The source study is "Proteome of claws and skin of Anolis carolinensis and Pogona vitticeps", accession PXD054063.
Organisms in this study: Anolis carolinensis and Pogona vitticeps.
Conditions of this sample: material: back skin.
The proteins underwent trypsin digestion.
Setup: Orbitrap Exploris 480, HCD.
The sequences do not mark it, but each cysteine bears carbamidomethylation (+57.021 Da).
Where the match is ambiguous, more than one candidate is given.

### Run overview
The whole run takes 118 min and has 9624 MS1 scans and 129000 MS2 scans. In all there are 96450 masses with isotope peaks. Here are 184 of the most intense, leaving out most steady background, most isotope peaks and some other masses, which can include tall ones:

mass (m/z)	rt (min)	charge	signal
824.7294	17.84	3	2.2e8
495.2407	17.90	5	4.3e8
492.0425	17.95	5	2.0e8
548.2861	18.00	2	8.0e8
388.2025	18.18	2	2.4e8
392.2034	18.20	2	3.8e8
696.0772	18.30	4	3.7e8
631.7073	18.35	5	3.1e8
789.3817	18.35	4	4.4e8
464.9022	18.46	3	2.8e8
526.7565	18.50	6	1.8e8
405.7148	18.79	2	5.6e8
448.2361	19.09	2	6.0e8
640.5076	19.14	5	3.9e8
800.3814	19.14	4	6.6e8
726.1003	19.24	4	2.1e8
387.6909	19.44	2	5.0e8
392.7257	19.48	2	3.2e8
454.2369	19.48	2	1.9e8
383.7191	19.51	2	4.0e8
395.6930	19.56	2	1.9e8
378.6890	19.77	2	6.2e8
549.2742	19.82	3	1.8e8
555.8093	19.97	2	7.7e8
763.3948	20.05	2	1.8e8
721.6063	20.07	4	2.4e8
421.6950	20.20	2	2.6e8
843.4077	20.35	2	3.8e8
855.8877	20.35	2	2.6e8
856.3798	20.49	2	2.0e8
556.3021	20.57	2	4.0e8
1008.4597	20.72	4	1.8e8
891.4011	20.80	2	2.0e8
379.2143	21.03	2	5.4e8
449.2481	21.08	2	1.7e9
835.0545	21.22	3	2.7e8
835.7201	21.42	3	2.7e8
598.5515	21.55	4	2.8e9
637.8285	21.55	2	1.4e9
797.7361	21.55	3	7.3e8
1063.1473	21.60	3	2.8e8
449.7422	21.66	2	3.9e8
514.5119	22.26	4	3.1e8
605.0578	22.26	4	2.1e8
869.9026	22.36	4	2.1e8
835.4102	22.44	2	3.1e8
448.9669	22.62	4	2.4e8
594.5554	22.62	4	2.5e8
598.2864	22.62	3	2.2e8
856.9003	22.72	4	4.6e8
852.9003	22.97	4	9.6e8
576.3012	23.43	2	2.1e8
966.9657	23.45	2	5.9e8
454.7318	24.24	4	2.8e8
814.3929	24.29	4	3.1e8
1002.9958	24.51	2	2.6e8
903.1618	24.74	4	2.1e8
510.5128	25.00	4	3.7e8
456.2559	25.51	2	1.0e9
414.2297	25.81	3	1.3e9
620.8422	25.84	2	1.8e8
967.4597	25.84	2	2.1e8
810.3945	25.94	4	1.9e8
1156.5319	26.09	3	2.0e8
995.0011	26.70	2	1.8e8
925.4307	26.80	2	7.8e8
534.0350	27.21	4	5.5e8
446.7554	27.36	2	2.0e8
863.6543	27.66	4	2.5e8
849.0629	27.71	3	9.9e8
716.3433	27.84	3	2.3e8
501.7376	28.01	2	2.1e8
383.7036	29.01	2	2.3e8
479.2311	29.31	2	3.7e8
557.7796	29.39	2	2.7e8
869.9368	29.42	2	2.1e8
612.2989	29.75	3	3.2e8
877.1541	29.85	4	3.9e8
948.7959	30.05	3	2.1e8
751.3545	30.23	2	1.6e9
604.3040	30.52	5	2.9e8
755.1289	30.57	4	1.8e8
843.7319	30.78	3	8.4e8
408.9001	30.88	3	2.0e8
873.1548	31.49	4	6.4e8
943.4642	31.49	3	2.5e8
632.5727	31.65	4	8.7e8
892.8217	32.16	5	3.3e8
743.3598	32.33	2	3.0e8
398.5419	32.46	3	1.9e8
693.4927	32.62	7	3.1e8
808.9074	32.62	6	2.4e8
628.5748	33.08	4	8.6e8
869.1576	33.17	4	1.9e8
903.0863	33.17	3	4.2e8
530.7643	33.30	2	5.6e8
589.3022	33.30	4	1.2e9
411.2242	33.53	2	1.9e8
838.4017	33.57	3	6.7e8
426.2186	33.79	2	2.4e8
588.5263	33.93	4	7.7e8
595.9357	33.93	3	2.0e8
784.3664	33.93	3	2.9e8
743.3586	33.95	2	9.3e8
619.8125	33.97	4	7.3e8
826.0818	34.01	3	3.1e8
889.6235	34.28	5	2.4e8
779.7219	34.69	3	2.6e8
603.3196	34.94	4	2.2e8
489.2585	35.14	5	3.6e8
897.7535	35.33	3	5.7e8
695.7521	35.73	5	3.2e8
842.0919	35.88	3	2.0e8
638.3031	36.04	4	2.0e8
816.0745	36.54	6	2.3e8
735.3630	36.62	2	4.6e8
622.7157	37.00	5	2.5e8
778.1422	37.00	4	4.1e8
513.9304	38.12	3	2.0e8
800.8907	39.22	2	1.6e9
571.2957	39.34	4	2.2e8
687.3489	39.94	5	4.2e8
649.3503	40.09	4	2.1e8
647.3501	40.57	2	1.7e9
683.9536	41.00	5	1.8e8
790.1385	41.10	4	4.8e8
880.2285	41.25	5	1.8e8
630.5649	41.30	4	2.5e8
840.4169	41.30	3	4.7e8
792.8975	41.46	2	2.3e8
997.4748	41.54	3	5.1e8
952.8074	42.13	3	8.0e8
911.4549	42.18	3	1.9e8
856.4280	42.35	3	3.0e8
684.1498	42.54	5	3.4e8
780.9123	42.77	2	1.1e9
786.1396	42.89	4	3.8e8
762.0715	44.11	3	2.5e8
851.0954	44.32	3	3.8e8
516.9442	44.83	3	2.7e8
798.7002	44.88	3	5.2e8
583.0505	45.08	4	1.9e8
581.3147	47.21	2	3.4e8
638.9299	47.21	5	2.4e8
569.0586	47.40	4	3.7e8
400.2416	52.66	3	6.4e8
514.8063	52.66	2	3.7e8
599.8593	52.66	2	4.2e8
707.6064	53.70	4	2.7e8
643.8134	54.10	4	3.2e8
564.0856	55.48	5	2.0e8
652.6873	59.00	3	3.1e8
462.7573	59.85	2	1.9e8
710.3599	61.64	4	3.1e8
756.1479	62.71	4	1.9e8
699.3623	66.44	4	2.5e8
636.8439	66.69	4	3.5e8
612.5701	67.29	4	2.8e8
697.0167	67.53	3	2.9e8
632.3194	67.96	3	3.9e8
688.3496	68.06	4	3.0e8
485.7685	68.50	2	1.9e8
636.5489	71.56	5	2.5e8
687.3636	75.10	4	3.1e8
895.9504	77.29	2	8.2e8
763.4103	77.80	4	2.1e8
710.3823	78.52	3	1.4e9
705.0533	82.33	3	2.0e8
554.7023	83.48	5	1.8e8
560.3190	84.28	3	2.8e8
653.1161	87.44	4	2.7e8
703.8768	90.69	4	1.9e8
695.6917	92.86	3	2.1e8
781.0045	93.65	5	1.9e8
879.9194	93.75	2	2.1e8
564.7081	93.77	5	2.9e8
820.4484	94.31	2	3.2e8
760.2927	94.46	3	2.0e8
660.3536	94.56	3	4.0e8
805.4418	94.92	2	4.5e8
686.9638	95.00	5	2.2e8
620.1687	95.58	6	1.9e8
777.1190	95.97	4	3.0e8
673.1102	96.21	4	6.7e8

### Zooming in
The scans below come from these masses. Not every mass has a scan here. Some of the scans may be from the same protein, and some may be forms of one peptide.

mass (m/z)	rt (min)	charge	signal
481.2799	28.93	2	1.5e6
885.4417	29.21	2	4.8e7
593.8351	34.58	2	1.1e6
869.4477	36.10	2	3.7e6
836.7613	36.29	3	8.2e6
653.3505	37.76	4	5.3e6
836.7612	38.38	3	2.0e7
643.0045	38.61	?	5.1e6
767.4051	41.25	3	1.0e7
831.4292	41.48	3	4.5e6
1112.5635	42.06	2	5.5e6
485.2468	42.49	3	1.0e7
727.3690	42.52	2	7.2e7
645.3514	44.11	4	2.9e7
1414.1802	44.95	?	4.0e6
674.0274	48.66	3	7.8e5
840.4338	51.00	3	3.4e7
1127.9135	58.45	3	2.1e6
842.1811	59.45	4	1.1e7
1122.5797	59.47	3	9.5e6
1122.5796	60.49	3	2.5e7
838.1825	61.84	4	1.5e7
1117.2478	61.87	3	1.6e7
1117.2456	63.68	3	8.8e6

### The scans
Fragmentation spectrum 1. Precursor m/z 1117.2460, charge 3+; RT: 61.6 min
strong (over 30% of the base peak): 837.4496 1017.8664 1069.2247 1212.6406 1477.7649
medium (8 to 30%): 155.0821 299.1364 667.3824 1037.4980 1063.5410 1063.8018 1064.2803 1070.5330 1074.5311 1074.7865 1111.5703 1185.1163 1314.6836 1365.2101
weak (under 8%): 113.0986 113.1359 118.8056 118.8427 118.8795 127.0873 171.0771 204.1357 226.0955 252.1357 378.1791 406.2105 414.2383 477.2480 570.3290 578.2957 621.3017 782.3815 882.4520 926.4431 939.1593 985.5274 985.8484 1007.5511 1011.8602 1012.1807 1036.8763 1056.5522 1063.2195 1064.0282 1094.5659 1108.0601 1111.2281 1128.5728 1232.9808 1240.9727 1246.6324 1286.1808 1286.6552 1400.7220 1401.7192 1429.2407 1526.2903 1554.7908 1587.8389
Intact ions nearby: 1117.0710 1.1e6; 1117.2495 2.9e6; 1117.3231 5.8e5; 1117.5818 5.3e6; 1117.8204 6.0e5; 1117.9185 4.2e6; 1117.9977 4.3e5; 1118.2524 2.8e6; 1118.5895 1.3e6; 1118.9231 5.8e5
Peptide matches: {"GSPGPPGATGFP[+15.9949]GAAGRVGPP[+15.9949]GPSGNIGLP[+15.9949]GPP[+15.9949]GPVGK": "outside chance, 35%"}
Assigned peaks: 204.1357 (y2); 252.1357 (int(PGP)); 299.1364 (b4); 378.1791 (b5-H2O); 406.2105 (int(PGPPG)); 477.2480 (int(PGPPGA)); 570.3290 (y6); 621.3017 (b8); 667.3824 (y7); 837.4496 (y9); 926.4431 (b11); 1007.5511 (y11); 1036.8763 (y35+++); 1069.2247 (y36+++); 1111.2281 (p-H2O+++); 1111.5703 (p-NH3+++); 1212.6406 (y27++); 1286.1808 (y28++); 1314.6836 (y29++); 1365.2101 (y30++); 1400.7220 (y31++); 1429.2407 (y32++); 1477.7649 (y33++); 1526.2903 (y34++); 1554.7908 (y35++)

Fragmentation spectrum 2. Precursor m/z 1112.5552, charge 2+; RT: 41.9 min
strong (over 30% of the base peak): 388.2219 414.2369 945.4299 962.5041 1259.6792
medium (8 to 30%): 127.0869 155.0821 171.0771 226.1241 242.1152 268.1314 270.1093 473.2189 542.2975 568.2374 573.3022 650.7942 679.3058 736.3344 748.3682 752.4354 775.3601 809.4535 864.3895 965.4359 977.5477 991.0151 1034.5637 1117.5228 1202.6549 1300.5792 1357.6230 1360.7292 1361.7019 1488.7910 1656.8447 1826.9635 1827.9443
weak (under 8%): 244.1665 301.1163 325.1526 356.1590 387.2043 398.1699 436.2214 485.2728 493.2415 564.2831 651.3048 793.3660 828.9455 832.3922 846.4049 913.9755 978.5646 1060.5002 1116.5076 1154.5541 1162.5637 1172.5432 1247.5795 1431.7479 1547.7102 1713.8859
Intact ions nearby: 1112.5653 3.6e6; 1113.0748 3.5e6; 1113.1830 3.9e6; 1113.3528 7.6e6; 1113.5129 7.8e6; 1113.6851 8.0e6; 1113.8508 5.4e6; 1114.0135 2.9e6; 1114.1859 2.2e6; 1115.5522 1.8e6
Peptide matches: {"GDAGPP[+15.9949]GPAGATGPAGPAGPIGAP[+15.9949]GPK": "favoured, 75%"}
Assigned peaks: 127.0869 (int(GP-CO)); 155.0821 (int(GP)); 171.0771 (int(P[+15.9949]G)); 242.1152 (int(GAP[+15.9949])); 244.1665 (y2); 268.1314 (int(GPP[+15.9949])); 301.1163 (b4); 325.1526 (int(GPP[+15.9949]G)); 398.1699 (b5); 414.2369 (y4); 436.2214 (int(PP[+15.9949]GPA)); 485.2728 (y5); 493.2415 (int(PP[+15.9949]GPAG)); 542.2975 (y6); 568.2374 (b7); 736.3344 (b9); 752.4354 (y8); 809.4535 (y9); 828.9455 (y20++); 864.3895 (b11); 913.9755 (y22++); 962.5041 (y23++); 965.4359 (b12); 977.5477 (y11); 991.0151 (y24++); 1034.5637 (y12); 1172.5432 (b15-H2O); 1202.6549 (y14); 1247.5795 (b16); 1259.6792 (y15); 1360.7292 (y16); 1431.7479 (y17); 1488.7910 (y18); 1713.8859 (y21); 1826.9635 (y22)

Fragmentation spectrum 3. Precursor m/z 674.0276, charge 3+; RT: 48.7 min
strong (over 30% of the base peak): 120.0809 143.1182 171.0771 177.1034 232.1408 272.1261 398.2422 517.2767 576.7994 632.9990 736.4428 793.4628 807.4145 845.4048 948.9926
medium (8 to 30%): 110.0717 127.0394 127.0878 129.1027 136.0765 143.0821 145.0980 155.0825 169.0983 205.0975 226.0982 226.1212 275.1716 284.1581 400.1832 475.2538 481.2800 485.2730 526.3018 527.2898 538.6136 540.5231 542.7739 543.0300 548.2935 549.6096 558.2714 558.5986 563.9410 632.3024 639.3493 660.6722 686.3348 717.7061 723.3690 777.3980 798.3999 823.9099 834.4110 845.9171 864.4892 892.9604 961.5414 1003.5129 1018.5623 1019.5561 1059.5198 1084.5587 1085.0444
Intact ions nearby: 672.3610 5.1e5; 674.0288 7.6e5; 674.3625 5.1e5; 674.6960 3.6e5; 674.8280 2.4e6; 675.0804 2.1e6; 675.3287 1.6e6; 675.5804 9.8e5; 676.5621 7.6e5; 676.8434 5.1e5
Peptide matches: {"AGPPGPAGATGPAGPAGPIGAPGPK": "probable, 90%"}
Assigned peaks: 129.1027 (y1-H2O); 226.1212 (b3); 284.1581 (y3-NH3); 398.2422 (y4); 481.2800 (y11++); 526.3018 (y6); 548.2935 (b7); 736.4428 (y8); 777.3980 (b10); 793.4628 (y9); 834.4110 (b11); 864.4892 (y10); 961.5414 (y11); 1018.5623 (y12); 1059.5198 (b14)

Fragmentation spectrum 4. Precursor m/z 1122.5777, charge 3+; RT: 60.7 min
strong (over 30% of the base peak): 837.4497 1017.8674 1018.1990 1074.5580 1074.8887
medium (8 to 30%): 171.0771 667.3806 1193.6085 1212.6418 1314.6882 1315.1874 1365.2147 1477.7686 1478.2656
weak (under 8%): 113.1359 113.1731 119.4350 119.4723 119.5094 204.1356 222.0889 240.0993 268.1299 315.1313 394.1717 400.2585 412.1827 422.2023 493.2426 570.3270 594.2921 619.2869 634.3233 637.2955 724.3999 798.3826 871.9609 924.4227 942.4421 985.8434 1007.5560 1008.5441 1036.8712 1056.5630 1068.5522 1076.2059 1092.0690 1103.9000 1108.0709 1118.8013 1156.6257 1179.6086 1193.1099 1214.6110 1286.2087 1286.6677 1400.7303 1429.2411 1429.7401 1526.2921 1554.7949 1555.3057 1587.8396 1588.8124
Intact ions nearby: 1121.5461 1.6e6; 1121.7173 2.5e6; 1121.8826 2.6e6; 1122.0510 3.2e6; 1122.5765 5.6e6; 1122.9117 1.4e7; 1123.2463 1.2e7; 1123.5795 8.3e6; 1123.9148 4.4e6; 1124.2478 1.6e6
Peptide matches: {"GSP[+15.9949]GPPGATGFP[+15.9949]GAAGRVGPP[+15.9949]GPSGNIGLP[+15.9949]GPP[+15.9949]GPVGK": "outside chance, 35%"}
Assigned peaks: 204.1356 (y2); 240.0993 (b3-H2O); 268.1299 (int(P[+15.9949]GP)); 315.1313 (b4); 394.1717 (b5-H2O); 400.2585 (y4); 412.1827 (b5); 422.2023 (int(P[+15.9949]GPPG)); 493.2426 (int(P[+15.9949]GPPGA)); 570.3270 (y6); 619.2869 (b8-H2O); 637.2955 (b8); 667.3806 (y7); 724.3999 (y8); 837.4497 (y9); 871.9609 (y19++); 924.4227 (b11-H2O); 942.4421 (b11); 1007.5560 (y11); 1036.8712 (y35+++); 1056.5630 (y23++); 1074.5580 (y36+++); 1074.8887 (y36+++ M+1); 1212.6418 (y27++); 1314.6882 (y29++); 1315.1874 (y29++ M+1); 1365.2147 (y30++); 1400.7303 (y31++); 1429.2411 (y32++); 1429.7401 (y32++ M+1); 1477.7686 (y33++); 1478.2656 (y33++ M+1); 1526.2921 (y34++); 1554.7949 (y35++); 1555.3057 (y35++ M+1)

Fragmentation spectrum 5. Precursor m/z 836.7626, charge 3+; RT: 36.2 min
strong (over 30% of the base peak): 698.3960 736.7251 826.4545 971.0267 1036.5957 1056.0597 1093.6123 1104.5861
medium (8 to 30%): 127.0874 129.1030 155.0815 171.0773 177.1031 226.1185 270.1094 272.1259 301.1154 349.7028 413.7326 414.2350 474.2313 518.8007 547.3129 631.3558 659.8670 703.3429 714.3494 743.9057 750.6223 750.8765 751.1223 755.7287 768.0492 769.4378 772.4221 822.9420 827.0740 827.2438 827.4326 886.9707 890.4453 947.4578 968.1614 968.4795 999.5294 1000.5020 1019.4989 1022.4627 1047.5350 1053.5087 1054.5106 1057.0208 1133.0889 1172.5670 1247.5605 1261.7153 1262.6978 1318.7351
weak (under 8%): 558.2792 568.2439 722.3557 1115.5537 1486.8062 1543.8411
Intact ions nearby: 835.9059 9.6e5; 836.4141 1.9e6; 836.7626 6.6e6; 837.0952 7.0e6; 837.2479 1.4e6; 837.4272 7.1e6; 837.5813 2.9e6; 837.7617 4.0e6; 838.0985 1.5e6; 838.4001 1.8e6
Peptide matches: {"GDAGPP[+15.9949]GPAGATGPAGPAGPIGAP[+15.9949]GPKGAR": "favoured, 70%"}
Assigned peaks: 127.0874 (int(GP-CO)); 155.0815 (int(GP)); 171.0773 (int(P[+15.9949]G)); 226.1185 (int(AGP)); 301.1154 (b4); 349.7028 (y7++); 413.7326 (y9++); 518.8007 (y11++); 547.3129 (y12++); 568.2439 (b7); 631.3558 (y14++); 659.8670 (y15++); 698.3960 (y7); 743.9057 (y17++); 755.7287 (y27+++); 769.4378 (y8); 772.4221 (y18++); 822.9420 (y19++); 826.4545 (y9); 886.9707 (y21++); 971.0267 (y23++); 999.5294 (y24++); 1022.4627 (b13); 1036.5957 (y11); 1047.5350 (y25-NH3++); 1056.0597 (y25++); 1093.6123 (y12); 1104.5861 (y26++); 1133.0889 (y27++); 1247.5605 (b16); 1261.7153 (y14); 1318.7351 (y15); 1486.8062 (y17); 1543.8411 (y18)

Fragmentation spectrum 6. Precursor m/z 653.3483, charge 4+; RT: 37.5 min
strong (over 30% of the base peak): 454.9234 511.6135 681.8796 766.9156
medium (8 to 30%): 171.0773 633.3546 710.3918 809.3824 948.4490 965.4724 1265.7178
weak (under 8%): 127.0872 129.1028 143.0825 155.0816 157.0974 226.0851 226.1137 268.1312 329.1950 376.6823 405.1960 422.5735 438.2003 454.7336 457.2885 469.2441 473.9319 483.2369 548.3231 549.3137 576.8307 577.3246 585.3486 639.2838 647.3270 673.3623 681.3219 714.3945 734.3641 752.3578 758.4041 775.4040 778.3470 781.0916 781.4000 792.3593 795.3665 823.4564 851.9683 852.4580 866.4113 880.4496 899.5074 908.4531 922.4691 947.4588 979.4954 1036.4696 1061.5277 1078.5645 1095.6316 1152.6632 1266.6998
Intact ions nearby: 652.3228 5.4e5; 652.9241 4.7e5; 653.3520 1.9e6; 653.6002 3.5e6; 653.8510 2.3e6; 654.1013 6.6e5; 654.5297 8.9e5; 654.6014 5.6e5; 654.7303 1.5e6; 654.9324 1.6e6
Peptide matches: {"VGP[+15.9949]P[+15.9949]GPSGNIGLP[+15.9949]GPP[+15.9949]GPVGKEGAKGPR": "outside chance, 35%", "VGPP[+15.9949]GP[+15.9949]SGNIGLP[+15.9949]GPP[+15.9949]GPVGKEGAKGPR": "outside chance, 35%"}
These differ only in where the modification sits.
Assigned peaks under the best match: 127.0872 (int(GP-CO)); 129.1028 (a2); 143.0825 (int(GP[+15.9949]-CO)); 155.0816 (int(GP)); 157.0974 (b2); 171.0773 (int(GP[+15.9949])); 268.1312 (int(P[+15.9949]GP)); 329.1950 (y3); 422.5735 (y13+++); 438.2003 (int(P[+15.9949]GPP[+15.9949]G)); 454.9234 (y14+++); 457.2885 (y4); 469.2441 (int(PSGNI)); 473.9319 (y15+++); 511.6135 (y16+++); 548.3231 (y11++); 549.3137 (y17+++); 576.8307 (y12++); 585.3486 (y6); 633.3546 (y13++); 673.3623 (y14-NH3++); 681.3219 (b8); 681.8796 (y14++); 710.3918 (y15++); 714.3945 (y7); 758.4041 (y16-NH3++); 766.9156 (y16++); 778.3470 (b9-NH3); 781.0916 (y25+++); 795.3665 (b9); 823.4564 (y17++); 851.9683 (y18++); 899.5074 (y9); 908.4531 (b10); 947.4588 (b11-H2O); 948.4490 (b11-NH3); 965.4724 (b11); 1061.5277 (b12-NH3); 1078.5645 (b12); 1095.6316 (y11); 1152.6632 (y12); 1265.7178 (y13)

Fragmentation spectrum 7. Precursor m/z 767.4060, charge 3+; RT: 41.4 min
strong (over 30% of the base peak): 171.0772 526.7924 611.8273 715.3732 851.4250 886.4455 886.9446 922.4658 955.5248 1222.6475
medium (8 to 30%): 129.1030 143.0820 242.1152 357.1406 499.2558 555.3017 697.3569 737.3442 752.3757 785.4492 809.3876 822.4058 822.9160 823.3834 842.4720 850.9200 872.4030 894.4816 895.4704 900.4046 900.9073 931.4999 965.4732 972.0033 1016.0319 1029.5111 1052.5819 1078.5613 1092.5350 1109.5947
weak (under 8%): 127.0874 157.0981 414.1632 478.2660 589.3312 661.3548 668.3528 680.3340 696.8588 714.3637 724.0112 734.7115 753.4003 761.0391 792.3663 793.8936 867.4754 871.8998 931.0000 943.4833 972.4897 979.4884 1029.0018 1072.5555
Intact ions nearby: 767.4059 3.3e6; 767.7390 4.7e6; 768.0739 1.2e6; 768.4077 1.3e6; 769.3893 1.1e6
Peptide matches: {"VGP[+15.9949]P[+15.9949]GPSGNIGLP[+15.9949]GPP[+15.9949]GPVGKEGAK": "uncertain, 40%"}
Assigned peaks: 129.1030 (a2); 143.0820 (int(GP[+15.9949]-CO)); 157.0981 (b2); 171.0772 (int(GP[+15.9949])); 242.1152 (int(GPS)); 478.2660 (y10++); 526.7924 (y11++); 555.3017 (y12++); 589.3312 (y6); 611.8273 (y13++); 715.3732 (y23+++); 785.4492 (y8); 842.4720 (y9); 931.0000 (y20++); 931.4999 (y20++ M+1); 955.5248 (y10); 965.4732 (b11); 1016.0319 (y22++); 1052.5819 (y11); 1072.5555 (y23++); 1078.5613 (b12); 1109.5947 (y12); 1222.6475 (y13)

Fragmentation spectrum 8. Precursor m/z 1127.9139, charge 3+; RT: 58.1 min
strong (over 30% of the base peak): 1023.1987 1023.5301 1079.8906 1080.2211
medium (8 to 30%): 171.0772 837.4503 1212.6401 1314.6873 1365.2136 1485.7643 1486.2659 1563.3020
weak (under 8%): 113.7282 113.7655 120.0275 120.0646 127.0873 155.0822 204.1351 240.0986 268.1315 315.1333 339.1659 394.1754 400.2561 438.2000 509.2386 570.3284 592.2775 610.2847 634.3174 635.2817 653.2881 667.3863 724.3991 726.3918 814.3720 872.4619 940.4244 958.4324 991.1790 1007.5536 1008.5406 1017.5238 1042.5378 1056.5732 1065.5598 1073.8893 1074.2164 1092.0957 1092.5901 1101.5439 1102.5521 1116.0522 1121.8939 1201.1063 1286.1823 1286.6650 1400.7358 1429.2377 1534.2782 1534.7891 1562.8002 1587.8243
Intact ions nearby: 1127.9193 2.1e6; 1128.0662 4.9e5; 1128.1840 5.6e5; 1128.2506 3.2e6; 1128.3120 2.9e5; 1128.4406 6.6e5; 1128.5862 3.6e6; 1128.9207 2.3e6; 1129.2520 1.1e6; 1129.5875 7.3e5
Peptide matches: {"GSP[+15.9949]GPP[+15.9949]GATGFP[+15.9949]GAAGRVGPP[+15.9949]GPSGNIGLP[+15.9949]GPP[+15.9949]GPVGK": "outside chance, 35%"}
Assigned peaks: 204.1351 (y2); 240.0986 (b3-H2O); 268.1315 (int(P[+15.9949]GP)); 315.1333 (b4); 339.1659 (int(PP[+15.9949]GA)); 394.1754 (b5-H2O); 400.2561 (y4); 438.2000 (int(P[+15.9949]GPP[+15.9949]G)); 509.2386 (int(P[+15.9949]GPP[+15.9949]GA)); 570.3284 (y6); 635.2817 (b8-H2O); 653.2881 (b8); 667.3863 (y7); 724.3991 (y8); 837.4503 (y9); 940.4244 (b11-H2O); 958.4324 (b11); 1007.5536 (y11); 1056.5732 (y23++); 1079.8906 (y36+++); 1080.2211 (y36+++ M+1); 1092.0957 (y24++); 1092.5901 (y24++ M+1); 1121.8939 (p-H2O+++); 1212.6401 (y27++); 1286.1823 (y28++); 1314.6873 (y29++); 1365.2136 (y30++); 1400.7358 (y31++); 1429.2377 (y32++); 1485.7643 (y33++); 1486.2659 (y33++ M+1); 1534.2782 (y34++); 1534.7891 (y34++ M+1); 1562.8002 (y35++); 1563.3020 (y35++ M+1)

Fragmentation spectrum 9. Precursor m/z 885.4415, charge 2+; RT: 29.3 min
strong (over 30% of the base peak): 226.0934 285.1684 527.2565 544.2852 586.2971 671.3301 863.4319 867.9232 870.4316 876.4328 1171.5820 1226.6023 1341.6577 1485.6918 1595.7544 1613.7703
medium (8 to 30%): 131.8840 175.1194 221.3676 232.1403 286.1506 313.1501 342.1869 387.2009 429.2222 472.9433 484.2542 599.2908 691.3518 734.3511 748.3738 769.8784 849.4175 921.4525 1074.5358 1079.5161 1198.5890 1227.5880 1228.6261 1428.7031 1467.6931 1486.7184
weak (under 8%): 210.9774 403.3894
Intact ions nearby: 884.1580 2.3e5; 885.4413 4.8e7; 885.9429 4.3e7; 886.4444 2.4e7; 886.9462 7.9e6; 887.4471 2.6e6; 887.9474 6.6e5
Peptide matches: {"GARGSP[+15.9949]GPPGATGFP[+15.9949]GAAGR": "favoured, 75%"}
Assigned peaks: 175.1194 (y1); 232.1403 (y2); 285.1684 (b3); 286.1506 (y3-NH3); 313.1501 (int(P[+15.9949]GAA)); 342.1869 (b4); 429.2222 (b5); 527.2565 (y6-NH3); 544.2852 (y6); 586.2971 (y13++); 599.2908 (b7); 671.3301 (y15++); 691.3518 (y7); 734.3511 (b17++); 748.3738 (y8); 769.8784 (b18++); 849.4175 (y9); 876.4328 (p-H2O++); 921.4525 (b11); 1074.5358 (y12); 1079.5161 (b13); 1171.5820 (y13); 1198.5890 (a14); 1226.6023 (b14); 1228.6261 (y14); 1341.6577 (y15); 1428.7031 (y16); 1467.6931 (b17); 1485.6918 (y17); 1595.7544 (b19)

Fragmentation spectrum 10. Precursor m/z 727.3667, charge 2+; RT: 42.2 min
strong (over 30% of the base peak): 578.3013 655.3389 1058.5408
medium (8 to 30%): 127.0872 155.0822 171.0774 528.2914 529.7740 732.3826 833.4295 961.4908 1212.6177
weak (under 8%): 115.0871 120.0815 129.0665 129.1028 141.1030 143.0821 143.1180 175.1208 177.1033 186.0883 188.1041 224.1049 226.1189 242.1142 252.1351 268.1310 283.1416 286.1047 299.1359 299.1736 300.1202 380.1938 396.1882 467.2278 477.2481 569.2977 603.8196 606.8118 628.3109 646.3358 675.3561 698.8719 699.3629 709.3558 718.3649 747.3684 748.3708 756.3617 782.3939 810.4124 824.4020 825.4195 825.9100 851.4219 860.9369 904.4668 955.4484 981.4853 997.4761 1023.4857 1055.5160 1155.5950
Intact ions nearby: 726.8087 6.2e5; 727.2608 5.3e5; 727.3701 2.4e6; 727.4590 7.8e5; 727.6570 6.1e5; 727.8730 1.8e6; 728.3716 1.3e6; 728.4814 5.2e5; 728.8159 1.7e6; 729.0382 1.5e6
Peptide matches: {"GSPGPPGATGFPGAAGR": "secure, 99%"}
Assigned peaks: 115.0871 (int(AA-CO)); 120.0815 (imm(F)); 127.0872 (int(PG-CO)); 129.0665 (int(GA)); 143.0821 (int(AA)); 155.0822 (int(PG)); 175.1208 (y1); 224.1049 (b3-H2O); 226.1189 (int(PGA)); 242.1142 (b3); 252.1351 (int(PGP)); 299.1359 (b4); 396.1882 (b5); 477.2481 (int(PGPPGA)); 528.2914 (y6); 529.7740 (y12++); 569.2977 (y13-H2O++); 578.3013 (y13++); 606.8118 (y14++); 646.3358 (y15-H2O++); 655.3389 (y15++); 675.3561 (y7); 718.3649 (p-H2O++); 732.3826 (y8); 833.4295 (y9); 904.4668 (y10); 961.4908 (y11); 1023.4857 (b12); 1058.5408 (y12); 1155.5950 (y13); 1212.6177 (y14)

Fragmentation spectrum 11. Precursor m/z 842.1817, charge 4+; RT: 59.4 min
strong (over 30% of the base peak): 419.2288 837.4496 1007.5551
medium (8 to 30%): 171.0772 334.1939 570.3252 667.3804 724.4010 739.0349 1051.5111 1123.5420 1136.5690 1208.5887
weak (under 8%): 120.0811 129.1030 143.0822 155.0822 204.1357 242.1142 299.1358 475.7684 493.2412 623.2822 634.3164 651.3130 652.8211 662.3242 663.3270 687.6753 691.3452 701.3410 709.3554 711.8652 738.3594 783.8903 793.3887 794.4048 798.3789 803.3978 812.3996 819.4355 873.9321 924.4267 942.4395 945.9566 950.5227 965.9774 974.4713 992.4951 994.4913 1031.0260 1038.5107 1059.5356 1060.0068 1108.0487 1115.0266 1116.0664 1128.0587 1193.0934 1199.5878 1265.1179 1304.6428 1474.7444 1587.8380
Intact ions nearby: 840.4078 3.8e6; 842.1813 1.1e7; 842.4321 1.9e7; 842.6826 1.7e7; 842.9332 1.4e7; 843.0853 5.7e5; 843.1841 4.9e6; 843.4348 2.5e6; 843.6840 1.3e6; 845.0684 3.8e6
Peptide matches: {"GSPGPP[+15.9949]GATGFP[+15.9949]GAAGRVGPP[+15.9949]GPSGNIGLP[+15.9949]GPP[+15.9949]GPVGK": "outside chance, 35%"}
Assigned peaks: 120.0811 (imm(F)); 129.1030 (y1-H2O); 143.0822 (int(AA)); 155.0822 (int(PG)); 171.0772 (int(P[+15.9949]G)); 204.1357 (y2); 242.1142 (b3); 299.1358 (b4); 334.1939 (y7++); 419.2288 (y9++); 475.7684 (y10++); 493.2412 (int(PGPP[+15.9949]GA)); 570.3252 (y6); 667.3804 (y7); 724.4010 (y8); 783.8903 (b18++); 803.3978 (b19-H2O++); 812.3996 (b19++); 837.4496 (y9); 924.4267 (b11-H2O); 942.4395 (b11); 945.9566 (b22++); 950.5227 (y10); 994.4913 (b23++); 1007.5551 (y11); 1115.0266 (b26-NH3++); 1123.5420 (b26++); 1199.5878 (b28-H2O++); 1208.5887 (b28++); 1265.1179 (b29++)

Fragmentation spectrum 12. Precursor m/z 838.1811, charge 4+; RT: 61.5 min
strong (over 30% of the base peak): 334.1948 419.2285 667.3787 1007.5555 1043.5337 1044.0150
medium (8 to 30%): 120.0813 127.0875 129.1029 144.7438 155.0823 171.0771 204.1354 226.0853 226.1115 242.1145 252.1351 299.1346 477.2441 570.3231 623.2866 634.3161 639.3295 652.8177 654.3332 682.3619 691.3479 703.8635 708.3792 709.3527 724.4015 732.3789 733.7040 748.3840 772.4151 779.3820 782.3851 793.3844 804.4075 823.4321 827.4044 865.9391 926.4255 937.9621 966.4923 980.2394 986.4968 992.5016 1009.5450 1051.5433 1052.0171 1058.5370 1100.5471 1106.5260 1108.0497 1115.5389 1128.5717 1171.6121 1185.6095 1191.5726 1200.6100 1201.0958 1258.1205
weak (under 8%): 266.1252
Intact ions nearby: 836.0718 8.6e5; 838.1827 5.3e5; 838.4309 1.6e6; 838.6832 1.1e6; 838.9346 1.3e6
Peptide matches: {"GSPGPPGATGFP[+15.9949]GAAGRVGPP[+15.9949]GPSGNIGLP[+15.9949]GPP[+15.9949]GPVGK": "outside chance, 30%"}
Assigned peaks: 120.0813 (imm(F)); 127.0875 (int(PG-CO)); 129.1029 (y1-H2O); 155.0823 (int(PG)); 171.0771 (int(P[+15.9949]G)); 204.1354 (y2); 242.1145 (b3); 252.1351 (int(PGP)); 299.1346 (b4); 334.1948 (y7++); 419.2285 (y9++); 477.2441 (int(PGPPGA)); 570.3231 (y6); 667.3787 (y7); 724.4015 (y8); 779.3820 (b10); 804.4075 (b19++); 823.4321 (y18++); 937.9621 (b22++); 986.4968 (b23++); 1007.5555 (y11); 1106.5260 (b26-H2O++); 1115.5389 (b26++); 1191.5726 (b28-H2O++); 1200.6100 (b28++)

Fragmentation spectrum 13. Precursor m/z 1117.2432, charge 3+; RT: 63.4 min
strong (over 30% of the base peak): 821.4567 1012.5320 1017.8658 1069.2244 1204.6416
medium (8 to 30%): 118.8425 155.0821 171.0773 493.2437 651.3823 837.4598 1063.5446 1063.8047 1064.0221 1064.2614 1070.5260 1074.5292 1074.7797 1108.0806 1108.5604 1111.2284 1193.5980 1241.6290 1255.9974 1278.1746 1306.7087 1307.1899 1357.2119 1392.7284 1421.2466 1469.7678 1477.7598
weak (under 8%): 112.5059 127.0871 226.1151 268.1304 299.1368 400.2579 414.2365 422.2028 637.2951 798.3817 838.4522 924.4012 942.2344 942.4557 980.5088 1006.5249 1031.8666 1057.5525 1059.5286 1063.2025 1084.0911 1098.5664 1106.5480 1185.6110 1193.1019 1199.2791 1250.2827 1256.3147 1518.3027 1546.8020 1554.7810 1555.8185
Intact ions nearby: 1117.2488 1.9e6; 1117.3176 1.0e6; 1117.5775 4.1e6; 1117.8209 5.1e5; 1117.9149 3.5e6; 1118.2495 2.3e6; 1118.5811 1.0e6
Peptide matches: {"GSPGPP[+15.9949]GATGFP[+15.9949]GAAGRVGPP[+15.9949]GPSGNIGLP[+15.9949]GPPGPVGK": "outside chance, 30%"}
Assigned peaks: 268.1304 (int(GPP[+15.9949])); 299.1368 (b4); 400.2579 (y4); 422.2028 (int(PGPP[+15.9949]G)); 493.2437 (int(PGPP[+15.9949]GA)); 637.2951 (b8); 651.3823 (y7); 821.4567 (y9); 1069.2244 (y36+++); 1084.0911 (y24++); 1111.2284 (p-H2O+++); 1204.6416 (y27++); 1278.1746 (y28++); 1357.2119 (y30++); 1392.7284 (y31++); 1421.2466 (y32++); 1477.7598 (y33++); 1554.7810 (y35++)

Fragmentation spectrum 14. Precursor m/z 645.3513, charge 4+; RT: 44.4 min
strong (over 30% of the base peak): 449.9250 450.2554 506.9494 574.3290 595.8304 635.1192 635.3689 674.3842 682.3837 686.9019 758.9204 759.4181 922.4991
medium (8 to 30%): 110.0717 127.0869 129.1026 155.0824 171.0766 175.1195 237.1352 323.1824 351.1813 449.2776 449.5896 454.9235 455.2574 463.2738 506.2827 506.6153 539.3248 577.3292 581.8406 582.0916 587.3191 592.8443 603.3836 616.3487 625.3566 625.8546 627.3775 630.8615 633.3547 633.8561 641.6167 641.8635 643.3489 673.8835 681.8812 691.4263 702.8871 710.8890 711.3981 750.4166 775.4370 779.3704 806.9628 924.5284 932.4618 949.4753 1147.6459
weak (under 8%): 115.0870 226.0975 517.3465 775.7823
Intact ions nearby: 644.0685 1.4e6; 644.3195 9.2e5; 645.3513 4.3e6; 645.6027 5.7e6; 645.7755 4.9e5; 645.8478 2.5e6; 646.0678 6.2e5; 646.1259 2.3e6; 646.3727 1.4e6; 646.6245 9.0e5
Peptide matches: {"VGPP[+15.9949]GPSGNIGLP[+15.9949]GPPGPVGKEGAKGPR": "outside chance, 20%", "VGPP[+15.9949]GPSGNIGLPGPP[+15.9949]GPVGKEGAKGPR": "outside chance, 15%"}
These differ only in where the modification sits.
Assigned peaks under the best match: 129.1026 (a2); 175.1195 (y1); 449.5896 (y14+++); 450.2554 (y9++); 506.2827 (y16+++); 506.6153 (y16+++ M+1); 506.9494 (y16+++ M+2); 616.3487 (y13-H2O++); 625.3566 (y13++); 673.8835 (y14++); 674.3842 (y14++ M+1); 758.9204 (y16++); 779.3704 (b9); 949.4753 (b11)

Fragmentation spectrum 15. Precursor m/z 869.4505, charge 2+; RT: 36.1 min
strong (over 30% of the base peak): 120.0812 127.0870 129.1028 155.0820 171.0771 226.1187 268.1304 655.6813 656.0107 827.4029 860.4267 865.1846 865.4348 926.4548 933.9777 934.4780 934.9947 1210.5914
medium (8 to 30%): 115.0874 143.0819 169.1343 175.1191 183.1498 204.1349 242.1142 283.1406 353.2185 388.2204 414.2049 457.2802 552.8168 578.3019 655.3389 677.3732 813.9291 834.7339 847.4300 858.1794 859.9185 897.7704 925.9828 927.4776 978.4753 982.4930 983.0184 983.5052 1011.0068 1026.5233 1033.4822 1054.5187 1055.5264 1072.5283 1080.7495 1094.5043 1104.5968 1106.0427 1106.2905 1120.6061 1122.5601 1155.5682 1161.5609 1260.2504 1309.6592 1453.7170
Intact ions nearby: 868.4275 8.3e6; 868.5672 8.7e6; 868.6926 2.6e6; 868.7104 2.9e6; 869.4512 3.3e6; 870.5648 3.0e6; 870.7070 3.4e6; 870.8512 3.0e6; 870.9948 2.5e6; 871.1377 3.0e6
Compared with scan 10, this peptide measures about 284.17 Da heavier. Recurring here: that scan's y1, y13++ and y15++.
Peptide matches: {"GARGSPGPPGATGFPGAAGR": "uncertain, 60%"}
Assigned peaks: 120.0812 (imm(F)); 175.1191 (y1); 414.2049 (y5-NH3); 578.3019 (y13++); 655.3389 (y15++); 860.4267 (p-H2O++); 1155.5682 (y13); 1210.5914 (b14); 1309.6592 (y15); 1453.7170 (y17)

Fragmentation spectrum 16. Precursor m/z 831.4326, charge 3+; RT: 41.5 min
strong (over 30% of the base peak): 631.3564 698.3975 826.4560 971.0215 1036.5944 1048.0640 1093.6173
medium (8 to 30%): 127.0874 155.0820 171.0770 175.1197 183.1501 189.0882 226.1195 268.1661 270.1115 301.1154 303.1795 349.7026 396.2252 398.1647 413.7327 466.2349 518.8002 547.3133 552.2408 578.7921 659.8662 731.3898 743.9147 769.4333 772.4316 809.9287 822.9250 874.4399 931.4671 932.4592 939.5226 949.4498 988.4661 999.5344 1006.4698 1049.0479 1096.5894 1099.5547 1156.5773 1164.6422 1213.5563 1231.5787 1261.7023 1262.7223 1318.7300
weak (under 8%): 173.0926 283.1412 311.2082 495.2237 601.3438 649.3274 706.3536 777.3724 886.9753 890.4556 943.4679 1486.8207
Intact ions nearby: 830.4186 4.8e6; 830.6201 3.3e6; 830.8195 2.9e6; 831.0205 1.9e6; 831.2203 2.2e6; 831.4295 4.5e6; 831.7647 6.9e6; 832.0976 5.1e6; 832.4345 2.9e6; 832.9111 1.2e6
Peptide matches: {"GDAGPPGPAGATGPAGPAGPIGAPGP[+15.9949]KGAR": "uncertain, 45%", "GDAGPPGPAGATGPAGPAGPIGAP[+15.9949]GPKGAR": "outside chance, 30%"}
These differ only in where the modification sits.
Assigned peaks under the best match: 127.0874 (int(GP-CO)); 155.0820 (int(GP)); 171.0770 (int(GP[+15.9949])); 173.0926 (int(AT)); 175.1197 (y1); 226.1195 (int(AGP)); 268.1661 (int(GPI)); 283.1412 (int(GPAG)); 301.1154 (b4); 303.1795 (y3); 349.7026 (y7++); 396.2252 (int(PGP[+15.9949]K)); 398.1647 (b5); 413.7327 (y9++); 495.2237 (b6); 518.8002 (y11++); 547.3133 (y12++); 552.2408 (b7); 601.3438 (y6); 631.3564 (y14++); 659.8662 (y15++); 698.3975 (y7); 743.9147 (y17++); 769.4333 (y8); 772.4316 (y18++); 826.4560 (y9); 886.9753 (y21++); 949.4498 (b12); 971.0215 (y23++); 999.5344 (y24++); 1006.4698 (b13); 1036.5944 (y11); 1048.0640 (y25++); 1093.6173 (y12); 1096.5894 (y26++); 1164.6422 (y13); 1213.5563 (b16-H2O); 1231.5787 (b16); 1261.7023 (y14); 1318.7300 (y15); 1486.8207 (y17)

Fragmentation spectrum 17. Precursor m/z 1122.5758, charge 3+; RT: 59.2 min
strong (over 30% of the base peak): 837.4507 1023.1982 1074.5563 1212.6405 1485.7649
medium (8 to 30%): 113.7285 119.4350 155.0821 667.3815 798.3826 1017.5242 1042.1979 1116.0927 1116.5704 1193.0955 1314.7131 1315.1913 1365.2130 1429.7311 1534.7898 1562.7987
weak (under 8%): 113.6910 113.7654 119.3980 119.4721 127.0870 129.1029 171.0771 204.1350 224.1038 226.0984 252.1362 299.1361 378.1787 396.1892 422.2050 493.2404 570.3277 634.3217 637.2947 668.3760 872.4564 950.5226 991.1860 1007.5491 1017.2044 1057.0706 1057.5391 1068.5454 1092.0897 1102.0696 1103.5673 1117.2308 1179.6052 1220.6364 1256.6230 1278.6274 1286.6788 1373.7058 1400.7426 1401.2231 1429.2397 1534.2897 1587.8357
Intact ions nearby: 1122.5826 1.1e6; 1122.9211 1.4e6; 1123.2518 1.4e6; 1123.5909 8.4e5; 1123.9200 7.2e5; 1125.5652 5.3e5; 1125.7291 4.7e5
Peptide matches: {"GSPGPP[+15.9949]GATGFP[+15.9949]GAAGRVGPP[+15.9949]GPSGNIGLP[+15.9949]GPP[+15.9949]GPVGK": "outside chance, 35%"}
Assigned peaks: 129.1029 (y1-H2O); 204.1350 (y2); 224.1038 (b3-H2O); 252.1362 (int(PGP)); 299.1361 (b4); 378.1787 (b5-H2O); 396.1892 (b5); 422.2050 (int(PGPP[+15.9949]G)); 493.2404 (int(PGPP[+15.9949]GA)); 570.3277 (y6); 637.2947 (b8); 667.3815 (y7); 837.4507 (y9); 1007.5491 (y11); 1042.1979 (y35+++); 1074.5563 (y36+++); 1092.0897 (y24++); 1103.5673 (y37+++); 1116.5704 (p-H2O+++); 1212.6405 (y27++); 1256.6230 (b29-NH3++); 1365.2130 (y30++); 1429.2397 (y32++); 1429.7311 (y32++ M+1); 1485.7649 (y33++); 1534.2897 (y34++); 1534.7898 (y34++ M+1); 1562.7987 (y35++)

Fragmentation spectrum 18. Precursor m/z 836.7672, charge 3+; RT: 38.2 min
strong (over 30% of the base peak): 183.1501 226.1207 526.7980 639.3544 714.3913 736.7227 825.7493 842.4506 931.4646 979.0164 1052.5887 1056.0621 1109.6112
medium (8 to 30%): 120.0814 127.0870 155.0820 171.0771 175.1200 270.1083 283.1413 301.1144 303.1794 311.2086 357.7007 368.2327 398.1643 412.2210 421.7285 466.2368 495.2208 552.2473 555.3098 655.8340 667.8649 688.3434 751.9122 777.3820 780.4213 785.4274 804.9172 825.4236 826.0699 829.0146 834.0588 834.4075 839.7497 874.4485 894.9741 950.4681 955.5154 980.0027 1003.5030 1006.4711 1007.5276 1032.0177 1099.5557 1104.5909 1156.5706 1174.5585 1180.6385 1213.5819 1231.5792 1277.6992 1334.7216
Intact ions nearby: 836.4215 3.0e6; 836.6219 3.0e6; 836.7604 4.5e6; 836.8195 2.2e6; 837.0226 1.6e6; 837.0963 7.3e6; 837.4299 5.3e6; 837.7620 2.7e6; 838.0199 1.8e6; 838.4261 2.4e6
Peptide matches: {"GDAGPPGPAGATGPAGPAGPIGAP[+15.9949]GP[+15.9949]KGAR": "favoured, 75%"}
Assigned peaks: 127.0870 (int(GP-CO)); 155.0820 (int(GP)); 171.0771 (int(P[+15.9949]G)); 175.1200 (y1); 226.1207 (int(AGP)); 283.1413 (int(GPAG)); 301.1144 (b4); 303.1794 (y3); 357.7007 (y7++); 398.1643 (b5); 412.2210 (int(P[+15.9949]GP[+15.9949]K)); 421.7285 (y9++); 495.2208 (b6); 526.7980 (y11++); 552.2473 (b7); 555.3098 (y12++); 639.3544 (y14++); 667.8649 (y15++); 714.3913 (y7); 751.9122 (y17++); 780.4213 (y18++); 785.4274 (y8); 825.4236 (y9-NH3); 842.4506 (y9); 894.9741 (y21++); 979.0164 (y23++); 1006.4711 (b13); 1007.5276 (y24++); 1052.5887 (y11); 1056.0621 (y25++); 1104.5909 (y26++); 1109.6112 (y12); 1174.5585 (b15); 1180.6385 (y13); 1213.5819 (b16-H2O); 1231.5792 (b16); 1277.6992 (y14); 1334.7216 (y15)

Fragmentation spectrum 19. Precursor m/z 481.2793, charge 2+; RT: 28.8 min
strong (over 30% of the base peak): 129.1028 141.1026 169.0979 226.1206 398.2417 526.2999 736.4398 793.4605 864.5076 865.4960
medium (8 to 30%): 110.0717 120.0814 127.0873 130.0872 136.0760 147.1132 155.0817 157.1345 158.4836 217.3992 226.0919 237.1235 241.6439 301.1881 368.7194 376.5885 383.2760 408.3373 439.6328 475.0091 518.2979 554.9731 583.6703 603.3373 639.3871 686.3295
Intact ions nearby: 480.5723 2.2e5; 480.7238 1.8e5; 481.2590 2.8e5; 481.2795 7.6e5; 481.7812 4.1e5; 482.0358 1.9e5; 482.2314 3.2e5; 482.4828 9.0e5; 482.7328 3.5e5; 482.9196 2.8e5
Against scan 3, the neutral mass is about 1058.52 Da lighter. Recurring here: that scan's y4, y6, y8, y9 and y10.
Peptide matches: {"PAGPIGAPGPK": "secure, 99%"}
Assigned peaks: 127.0873 (int(GP-CO)); 129.1028 (y1-H2O); 130.0872 (y1-NH3); 141.1026 (a2); 147.1132 (y1); 155.0817 (int(GP)); 169.0979 (b2); 226.1206 (b3); 301.1881 (y3); 368.7194 (y8++); 398.2417 (y4); 526.2999 (y6); 639.3871 (y7); 736.4398 (y8); 793.4605 (y9); 864.5076 (y10)

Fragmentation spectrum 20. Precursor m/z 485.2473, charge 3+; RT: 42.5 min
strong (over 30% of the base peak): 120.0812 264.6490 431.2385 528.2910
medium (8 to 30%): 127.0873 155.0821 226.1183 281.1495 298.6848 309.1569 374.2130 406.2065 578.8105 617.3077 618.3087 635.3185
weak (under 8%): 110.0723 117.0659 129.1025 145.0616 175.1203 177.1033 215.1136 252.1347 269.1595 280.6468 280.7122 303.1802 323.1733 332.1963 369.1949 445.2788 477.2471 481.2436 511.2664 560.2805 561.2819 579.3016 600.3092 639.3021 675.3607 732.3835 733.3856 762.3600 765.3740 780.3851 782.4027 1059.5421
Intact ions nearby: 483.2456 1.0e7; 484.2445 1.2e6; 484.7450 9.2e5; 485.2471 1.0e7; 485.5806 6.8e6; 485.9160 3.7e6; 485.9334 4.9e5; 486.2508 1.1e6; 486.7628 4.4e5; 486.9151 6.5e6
Same neutral mass as scan 10, in a different charge state and at about the same time. The peaks in common include that scan's y1, y6, y7 and y8.
Peptide matches: {"GSPGPPGATGFPGAAGR": "secure, 99%"}
Assigned peaks: 117.0659 (a2); 120.0812 (imm(F)); 127.0873 (int(PG-CO)); 145.0616 (b2); 155.0821 (int(PG)); 175.1203 (y1); 215.1136 (y2-NH3); 226.1183 (int(PGA)); 252.1347 (int(PGP)); 264.6490 (y6++); 303.1802 (y3); 309.1569 (int(GPPG)); 323.1733 (int(PPGA)); 374.2130 (y4); 431.2385 (y5); 477.2471 (int(PGPPGA)); 481.2436 (y11++); 511.2664 (y6-NH3); 528.2910 (y6); 675.3607 (y7); 732.3835 (y8)

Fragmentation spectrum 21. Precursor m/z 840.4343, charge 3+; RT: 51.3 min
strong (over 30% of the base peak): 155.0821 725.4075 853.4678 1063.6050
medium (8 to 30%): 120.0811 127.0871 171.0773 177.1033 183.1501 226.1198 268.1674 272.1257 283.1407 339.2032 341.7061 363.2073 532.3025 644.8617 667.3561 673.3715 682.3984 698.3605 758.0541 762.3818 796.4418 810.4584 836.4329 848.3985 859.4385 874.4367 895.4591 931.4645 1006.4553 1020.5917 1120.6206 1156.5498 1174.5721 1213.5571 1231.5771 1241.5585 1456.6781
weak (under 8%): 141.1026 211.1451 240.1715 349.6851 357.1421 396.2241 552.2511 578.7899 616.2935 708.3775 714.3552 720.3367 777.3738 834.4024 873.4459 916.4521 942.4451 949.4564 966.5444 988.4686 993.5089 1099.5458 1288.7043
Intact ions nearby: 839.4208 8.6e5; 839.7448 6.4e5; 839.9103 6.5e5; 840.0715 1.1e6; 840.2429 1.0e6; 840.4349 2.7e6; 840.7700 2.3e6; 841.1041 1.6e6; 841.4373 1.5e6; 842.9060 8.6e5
Peptide matches: {"GDAGPPGPAGATGPAGPAGPIGAPGPK[+43.0058]GAR": "uncertain, 40%"}
Assigned peaks: 127.0871 (int(GP-CO)); 155.0821 (int(GP)); 183.1501 (int(PI-CO)); 211.1451 (int(PI)); 226.1198 (int(AGP)); 268.1674 (int(GPI)); 283.1407 (int(GPAG)); 339.2032 (int(AGPI)); 363.2073 (y7++); 532.3025 (y11++); 552.2511 (b7); 644.8617 (y14++); 673.3715 (y15++); 708.3775 (y7-NH3); 720.3367 (b9); 725.4075 (y7); 796.4418 (y8); 836.4329 (y9-NH3); 848.3985 (b11); 853.4678 (y9); 949.4564 (b12); 966.5444 (y10); 1006.4553 (b13); 1063.6050 (y11); 1120.6206 (y12); 1156.5498 (b15-H2O); 1174.5721 (b15); 1213.5571 (b16-H2O); 1231.5771 (b16); 1288.7043 (y14); 1456.6781 (b19)

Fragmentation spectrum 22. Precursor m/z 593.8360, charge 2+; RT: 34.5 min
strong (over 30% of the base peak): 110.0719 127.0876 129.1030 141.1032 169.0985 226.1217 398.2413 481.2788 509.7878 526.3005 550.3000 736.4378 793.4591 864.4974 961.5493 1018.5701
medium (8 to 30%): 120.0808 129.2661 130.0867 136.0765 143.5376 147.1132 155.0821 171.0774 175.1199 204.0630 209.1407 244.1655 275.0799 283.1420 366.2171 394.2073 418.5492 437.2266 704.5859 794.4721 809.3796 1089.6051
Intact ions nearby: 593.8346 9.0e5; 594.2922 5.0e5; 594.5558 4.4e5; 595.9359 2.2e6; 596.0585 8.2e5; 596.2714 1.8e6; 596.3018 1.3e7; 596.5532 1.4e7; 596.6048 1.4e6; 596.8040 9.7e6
Against scan 19, the neutral mass is about 225.11 Da heavier. Shared peaks include scan 19's b2, b3, y1, y4, y6, y8, y9 and y10. Shifted by that mass, divided by the ion's charge: scan 19's y8++ to 481.2788 (y11++ here).
Peptide matches: {"PAGPAGPIGAPGPK": "secure, 99%"}
Assigned peaks: 127.0876 (int(GP-CO)); 129.1030 (y1-H2O); 130.0867 (y1-NH3); 141.1032 (a2); 147.1132 (y1); 155.0821 (int(GP)); 169.0985 (b2); 226.1217 (b3); 244.1655 (y2); 283.1420 (int(GPAG)); 366.2171 (a5); 394.2073 (b5); 398.2413 (y4); 481.2788 (y11++); 509.7878 (y12++); 526.3005 (y6); 736.4378 (y8); 793.4591 (y9); 864.4974 (y10); 961.5493 (y11); 1018.5701 (y12); 1089.6051 (y13)

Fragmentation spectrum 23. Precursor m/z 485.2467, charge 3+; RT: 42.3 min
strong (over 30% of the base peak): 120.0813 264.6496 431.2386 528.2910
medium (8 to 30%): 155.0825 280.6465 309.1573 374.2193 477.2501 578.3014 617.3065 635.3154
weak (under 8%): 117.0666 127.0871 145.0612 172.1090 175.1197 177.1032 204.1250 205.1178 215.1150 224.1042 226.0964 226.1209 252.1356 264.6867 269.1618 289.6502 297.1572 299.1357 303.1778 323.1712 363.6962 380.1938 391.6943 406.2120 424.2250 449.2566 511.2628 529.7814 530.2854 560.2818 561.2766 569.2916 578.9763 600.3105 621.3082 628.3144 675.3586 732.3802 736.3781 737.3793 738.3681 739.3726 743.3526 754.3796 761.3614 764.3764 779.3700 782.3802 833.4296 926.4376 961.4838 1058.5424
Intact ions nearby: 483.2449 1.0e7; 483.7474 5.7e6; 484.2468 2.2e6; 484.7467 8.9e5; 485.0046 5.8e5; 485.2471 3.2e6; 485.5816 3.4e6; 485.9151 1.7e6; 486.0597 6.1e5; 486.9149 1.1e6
The same neutral mass as scan 10, at another charge and at about the same time. The peaks in common include scan 10's y6, y7, y8, y9, y11, y12, y12++ and y13++.
Peptide matches: {"GSPGPPGATGFPGAAGR": "secure, 99%"}
Assigned peaks: 117.0666 (a2); 120.0813 (imm(F)); 127.0871 (int(PG-CO)); 145.0612 (b2); 155.0825 (int(PG)); 175.1197 (y1); 215.1150 (y2-NH3); 224.1042 (b3-H2O); 226.1209 (int(PGA)); 252.1356 (int(PGP)); 264.6496 (y6++); 297.1572 (int(PGAA)); 299.1357 (b4); 303.1778 (y3); 309.1573 (int(GPPG)); 323.1712 (int(PPGA)); 374.2193 (y4); 406.2120 (int(PGPPG)); 431.2386 (y5); 477.2501 (int(PGPPGA)); 511.2628 (y6-NH3); 528.2910 (y6); 529.7814 (y12++); 530.2854 (y12++ M+1); 569.2916 (y13-H2O++); 578.3014 (y13++); 621.3082 (b8); 675.3586 (y7); 732.3802 (y8); 761.3614 (b10-H2O); 779.3700 (b10); 833.4296 (y9); 926.4376 (b11); 961.4838 (y11); 1058.5424 (y12)

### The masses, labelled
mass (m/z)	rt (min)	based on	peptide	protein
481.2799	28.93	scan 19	PAGPIGAPGPK	COL1A1
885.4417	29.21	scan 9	GARGSP[+15.9949]GPPGATGFP[+15.9949]GAAGR (uncertain)	COL1A1, if the peptide is right
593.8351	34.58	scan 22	PAGPAGPIGAPGPK	COL1A1
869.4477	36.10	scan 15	GARGSPGPPGATGFPGAAGR (uncertain)	COL1A1, if the peptide is right
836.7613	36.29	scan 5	GDAGPP[+15.9949]GPAGATGPAGPAGPIGAP[+15.9949]GPKGAR (uncertain)	COL1A1, if the peptide is right
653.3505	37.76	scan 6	VGP[+15.9949]P[+15.9949]GPSGNIGLP[+15.9949]GPP[+15.9949]GPVGKEGAKGPR (only a guess)	COL1A1, if the peptide is right
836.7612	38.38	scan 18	GDAGPPGPAGATGPAGPAGPIGAP[+15.9949]GP[+15.9949]KGAR (uncertain)	COL1A1, if the peptide is right
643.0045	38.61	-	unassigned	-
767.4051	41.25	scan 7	VGP[+15.9949]P[+15.9949]GPSGNIGLP[+15.9949]GPP[+15.9949]GPVGKEGAK (only a guess)	COL1A1, if the peptide is right
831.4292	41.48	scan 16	GDAGPPGPAGATGPAGPAGPIGAPGP[+15.9949]KGAR (only a guess)	COL1A1, if the peptide is right
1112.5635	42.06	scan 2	GDAGPP[+15.9949]GPAGATGPAGPAGPIGAP[+15.9949]GPK (uncertain)	COL1A1, if the peptide is right
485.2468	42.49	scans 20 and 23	GSPGPPGATGFPGAAGR	COL1A1
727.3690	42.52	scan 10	GSPGPPGATGFPGAAGR	COL1A1
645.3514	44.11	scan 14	VGPP[+15.9949]GPSGNIGLP[+15.9949]GPPGPVGKEGAKGPR (only a guess)	COL1A1, if the peptide is right
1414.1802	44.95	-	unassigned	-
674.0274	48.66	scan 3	AGPPGPAGATGPAGPAGPIGAPGPK	COL1A1
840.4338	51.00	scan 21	GDAGPPGPAGATGPAGPAGPIGAPGPK[+43.0058]GAR (only a guess)	COL1A1, if the peptide is right
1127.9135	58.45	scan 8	GSP[+15.9949]GPP[+15.9949]GATGFP[+15.9949]GAAGRVGPP[+15.9949]GPSGNIGLP[+15.9949]GPP[+15.9949]GPVGK (only a guess)	COL1A1, if the peptide is right
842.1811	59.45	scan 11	GSPGPP[+15.9949]GATGFP[+15.9949]GAAGRVGPP[+15.9949]GPSGNIGLP[+15.9949]GPP[+15.9949]GPVGK (only a guess)	COL1A1, if the peptide is right
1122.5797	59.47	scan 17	GSPGPP[+15.9949]GATGFP[+15.9949]GAAGRVGPP[+15.9949]GPSGNIGLP[+15.9949]GPP[+15.9949]GPVGK (only a guess)	COL1A1, if the peptide is right
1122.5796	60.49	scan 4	GSP[+15.9949]GPPGATGFP[+15.9949]GAAGRVGPP[+15.9949]GPSGNIGLP[+15.9949]GPP[+15.9949]GPVGK (only a guess)	COL1A1, if the peptide is right
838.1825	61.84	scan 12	GSPGPPGATGFP[+15.9949]GAAGRVGPP[+15.9949]GPSGNIGLP[+15.9949]GPP[+15.9949]GPVGK (only a guess)	COL1A1, if the peptide is right
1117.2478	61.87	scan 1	GSPGPPGATGFP[+15.9949]GAAGRVGPP[+15.9949]GPSGNIGLP[+15.9949]GPP[+15.9949]GPVGK (only a guess)	COL1A1, if the peptide is right
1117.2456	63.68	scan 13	GSPGPP[+15.9949]GATGFP[+15.9949]GAAGRVGPP[+15.9949]GPSGNIGLP[+15.9949]GPPGPVGK (only a guess)	COL1A1, if the peptide is right

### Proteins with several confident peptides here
- Scans 3, 10, 19, 20, 22 and 23: 4 peptides of Collagen alpha-1(I) chain isoform X1 (COL1A1, A0A6J0TM70). These scans cover residues 828-852 and 856-872 of its 1453 residues. Scans 1, 2, 4, 5, 6, 7, 8, 9, 11, 12, 13, 14, 15, 16, 17, 18 and 21 may belong here too.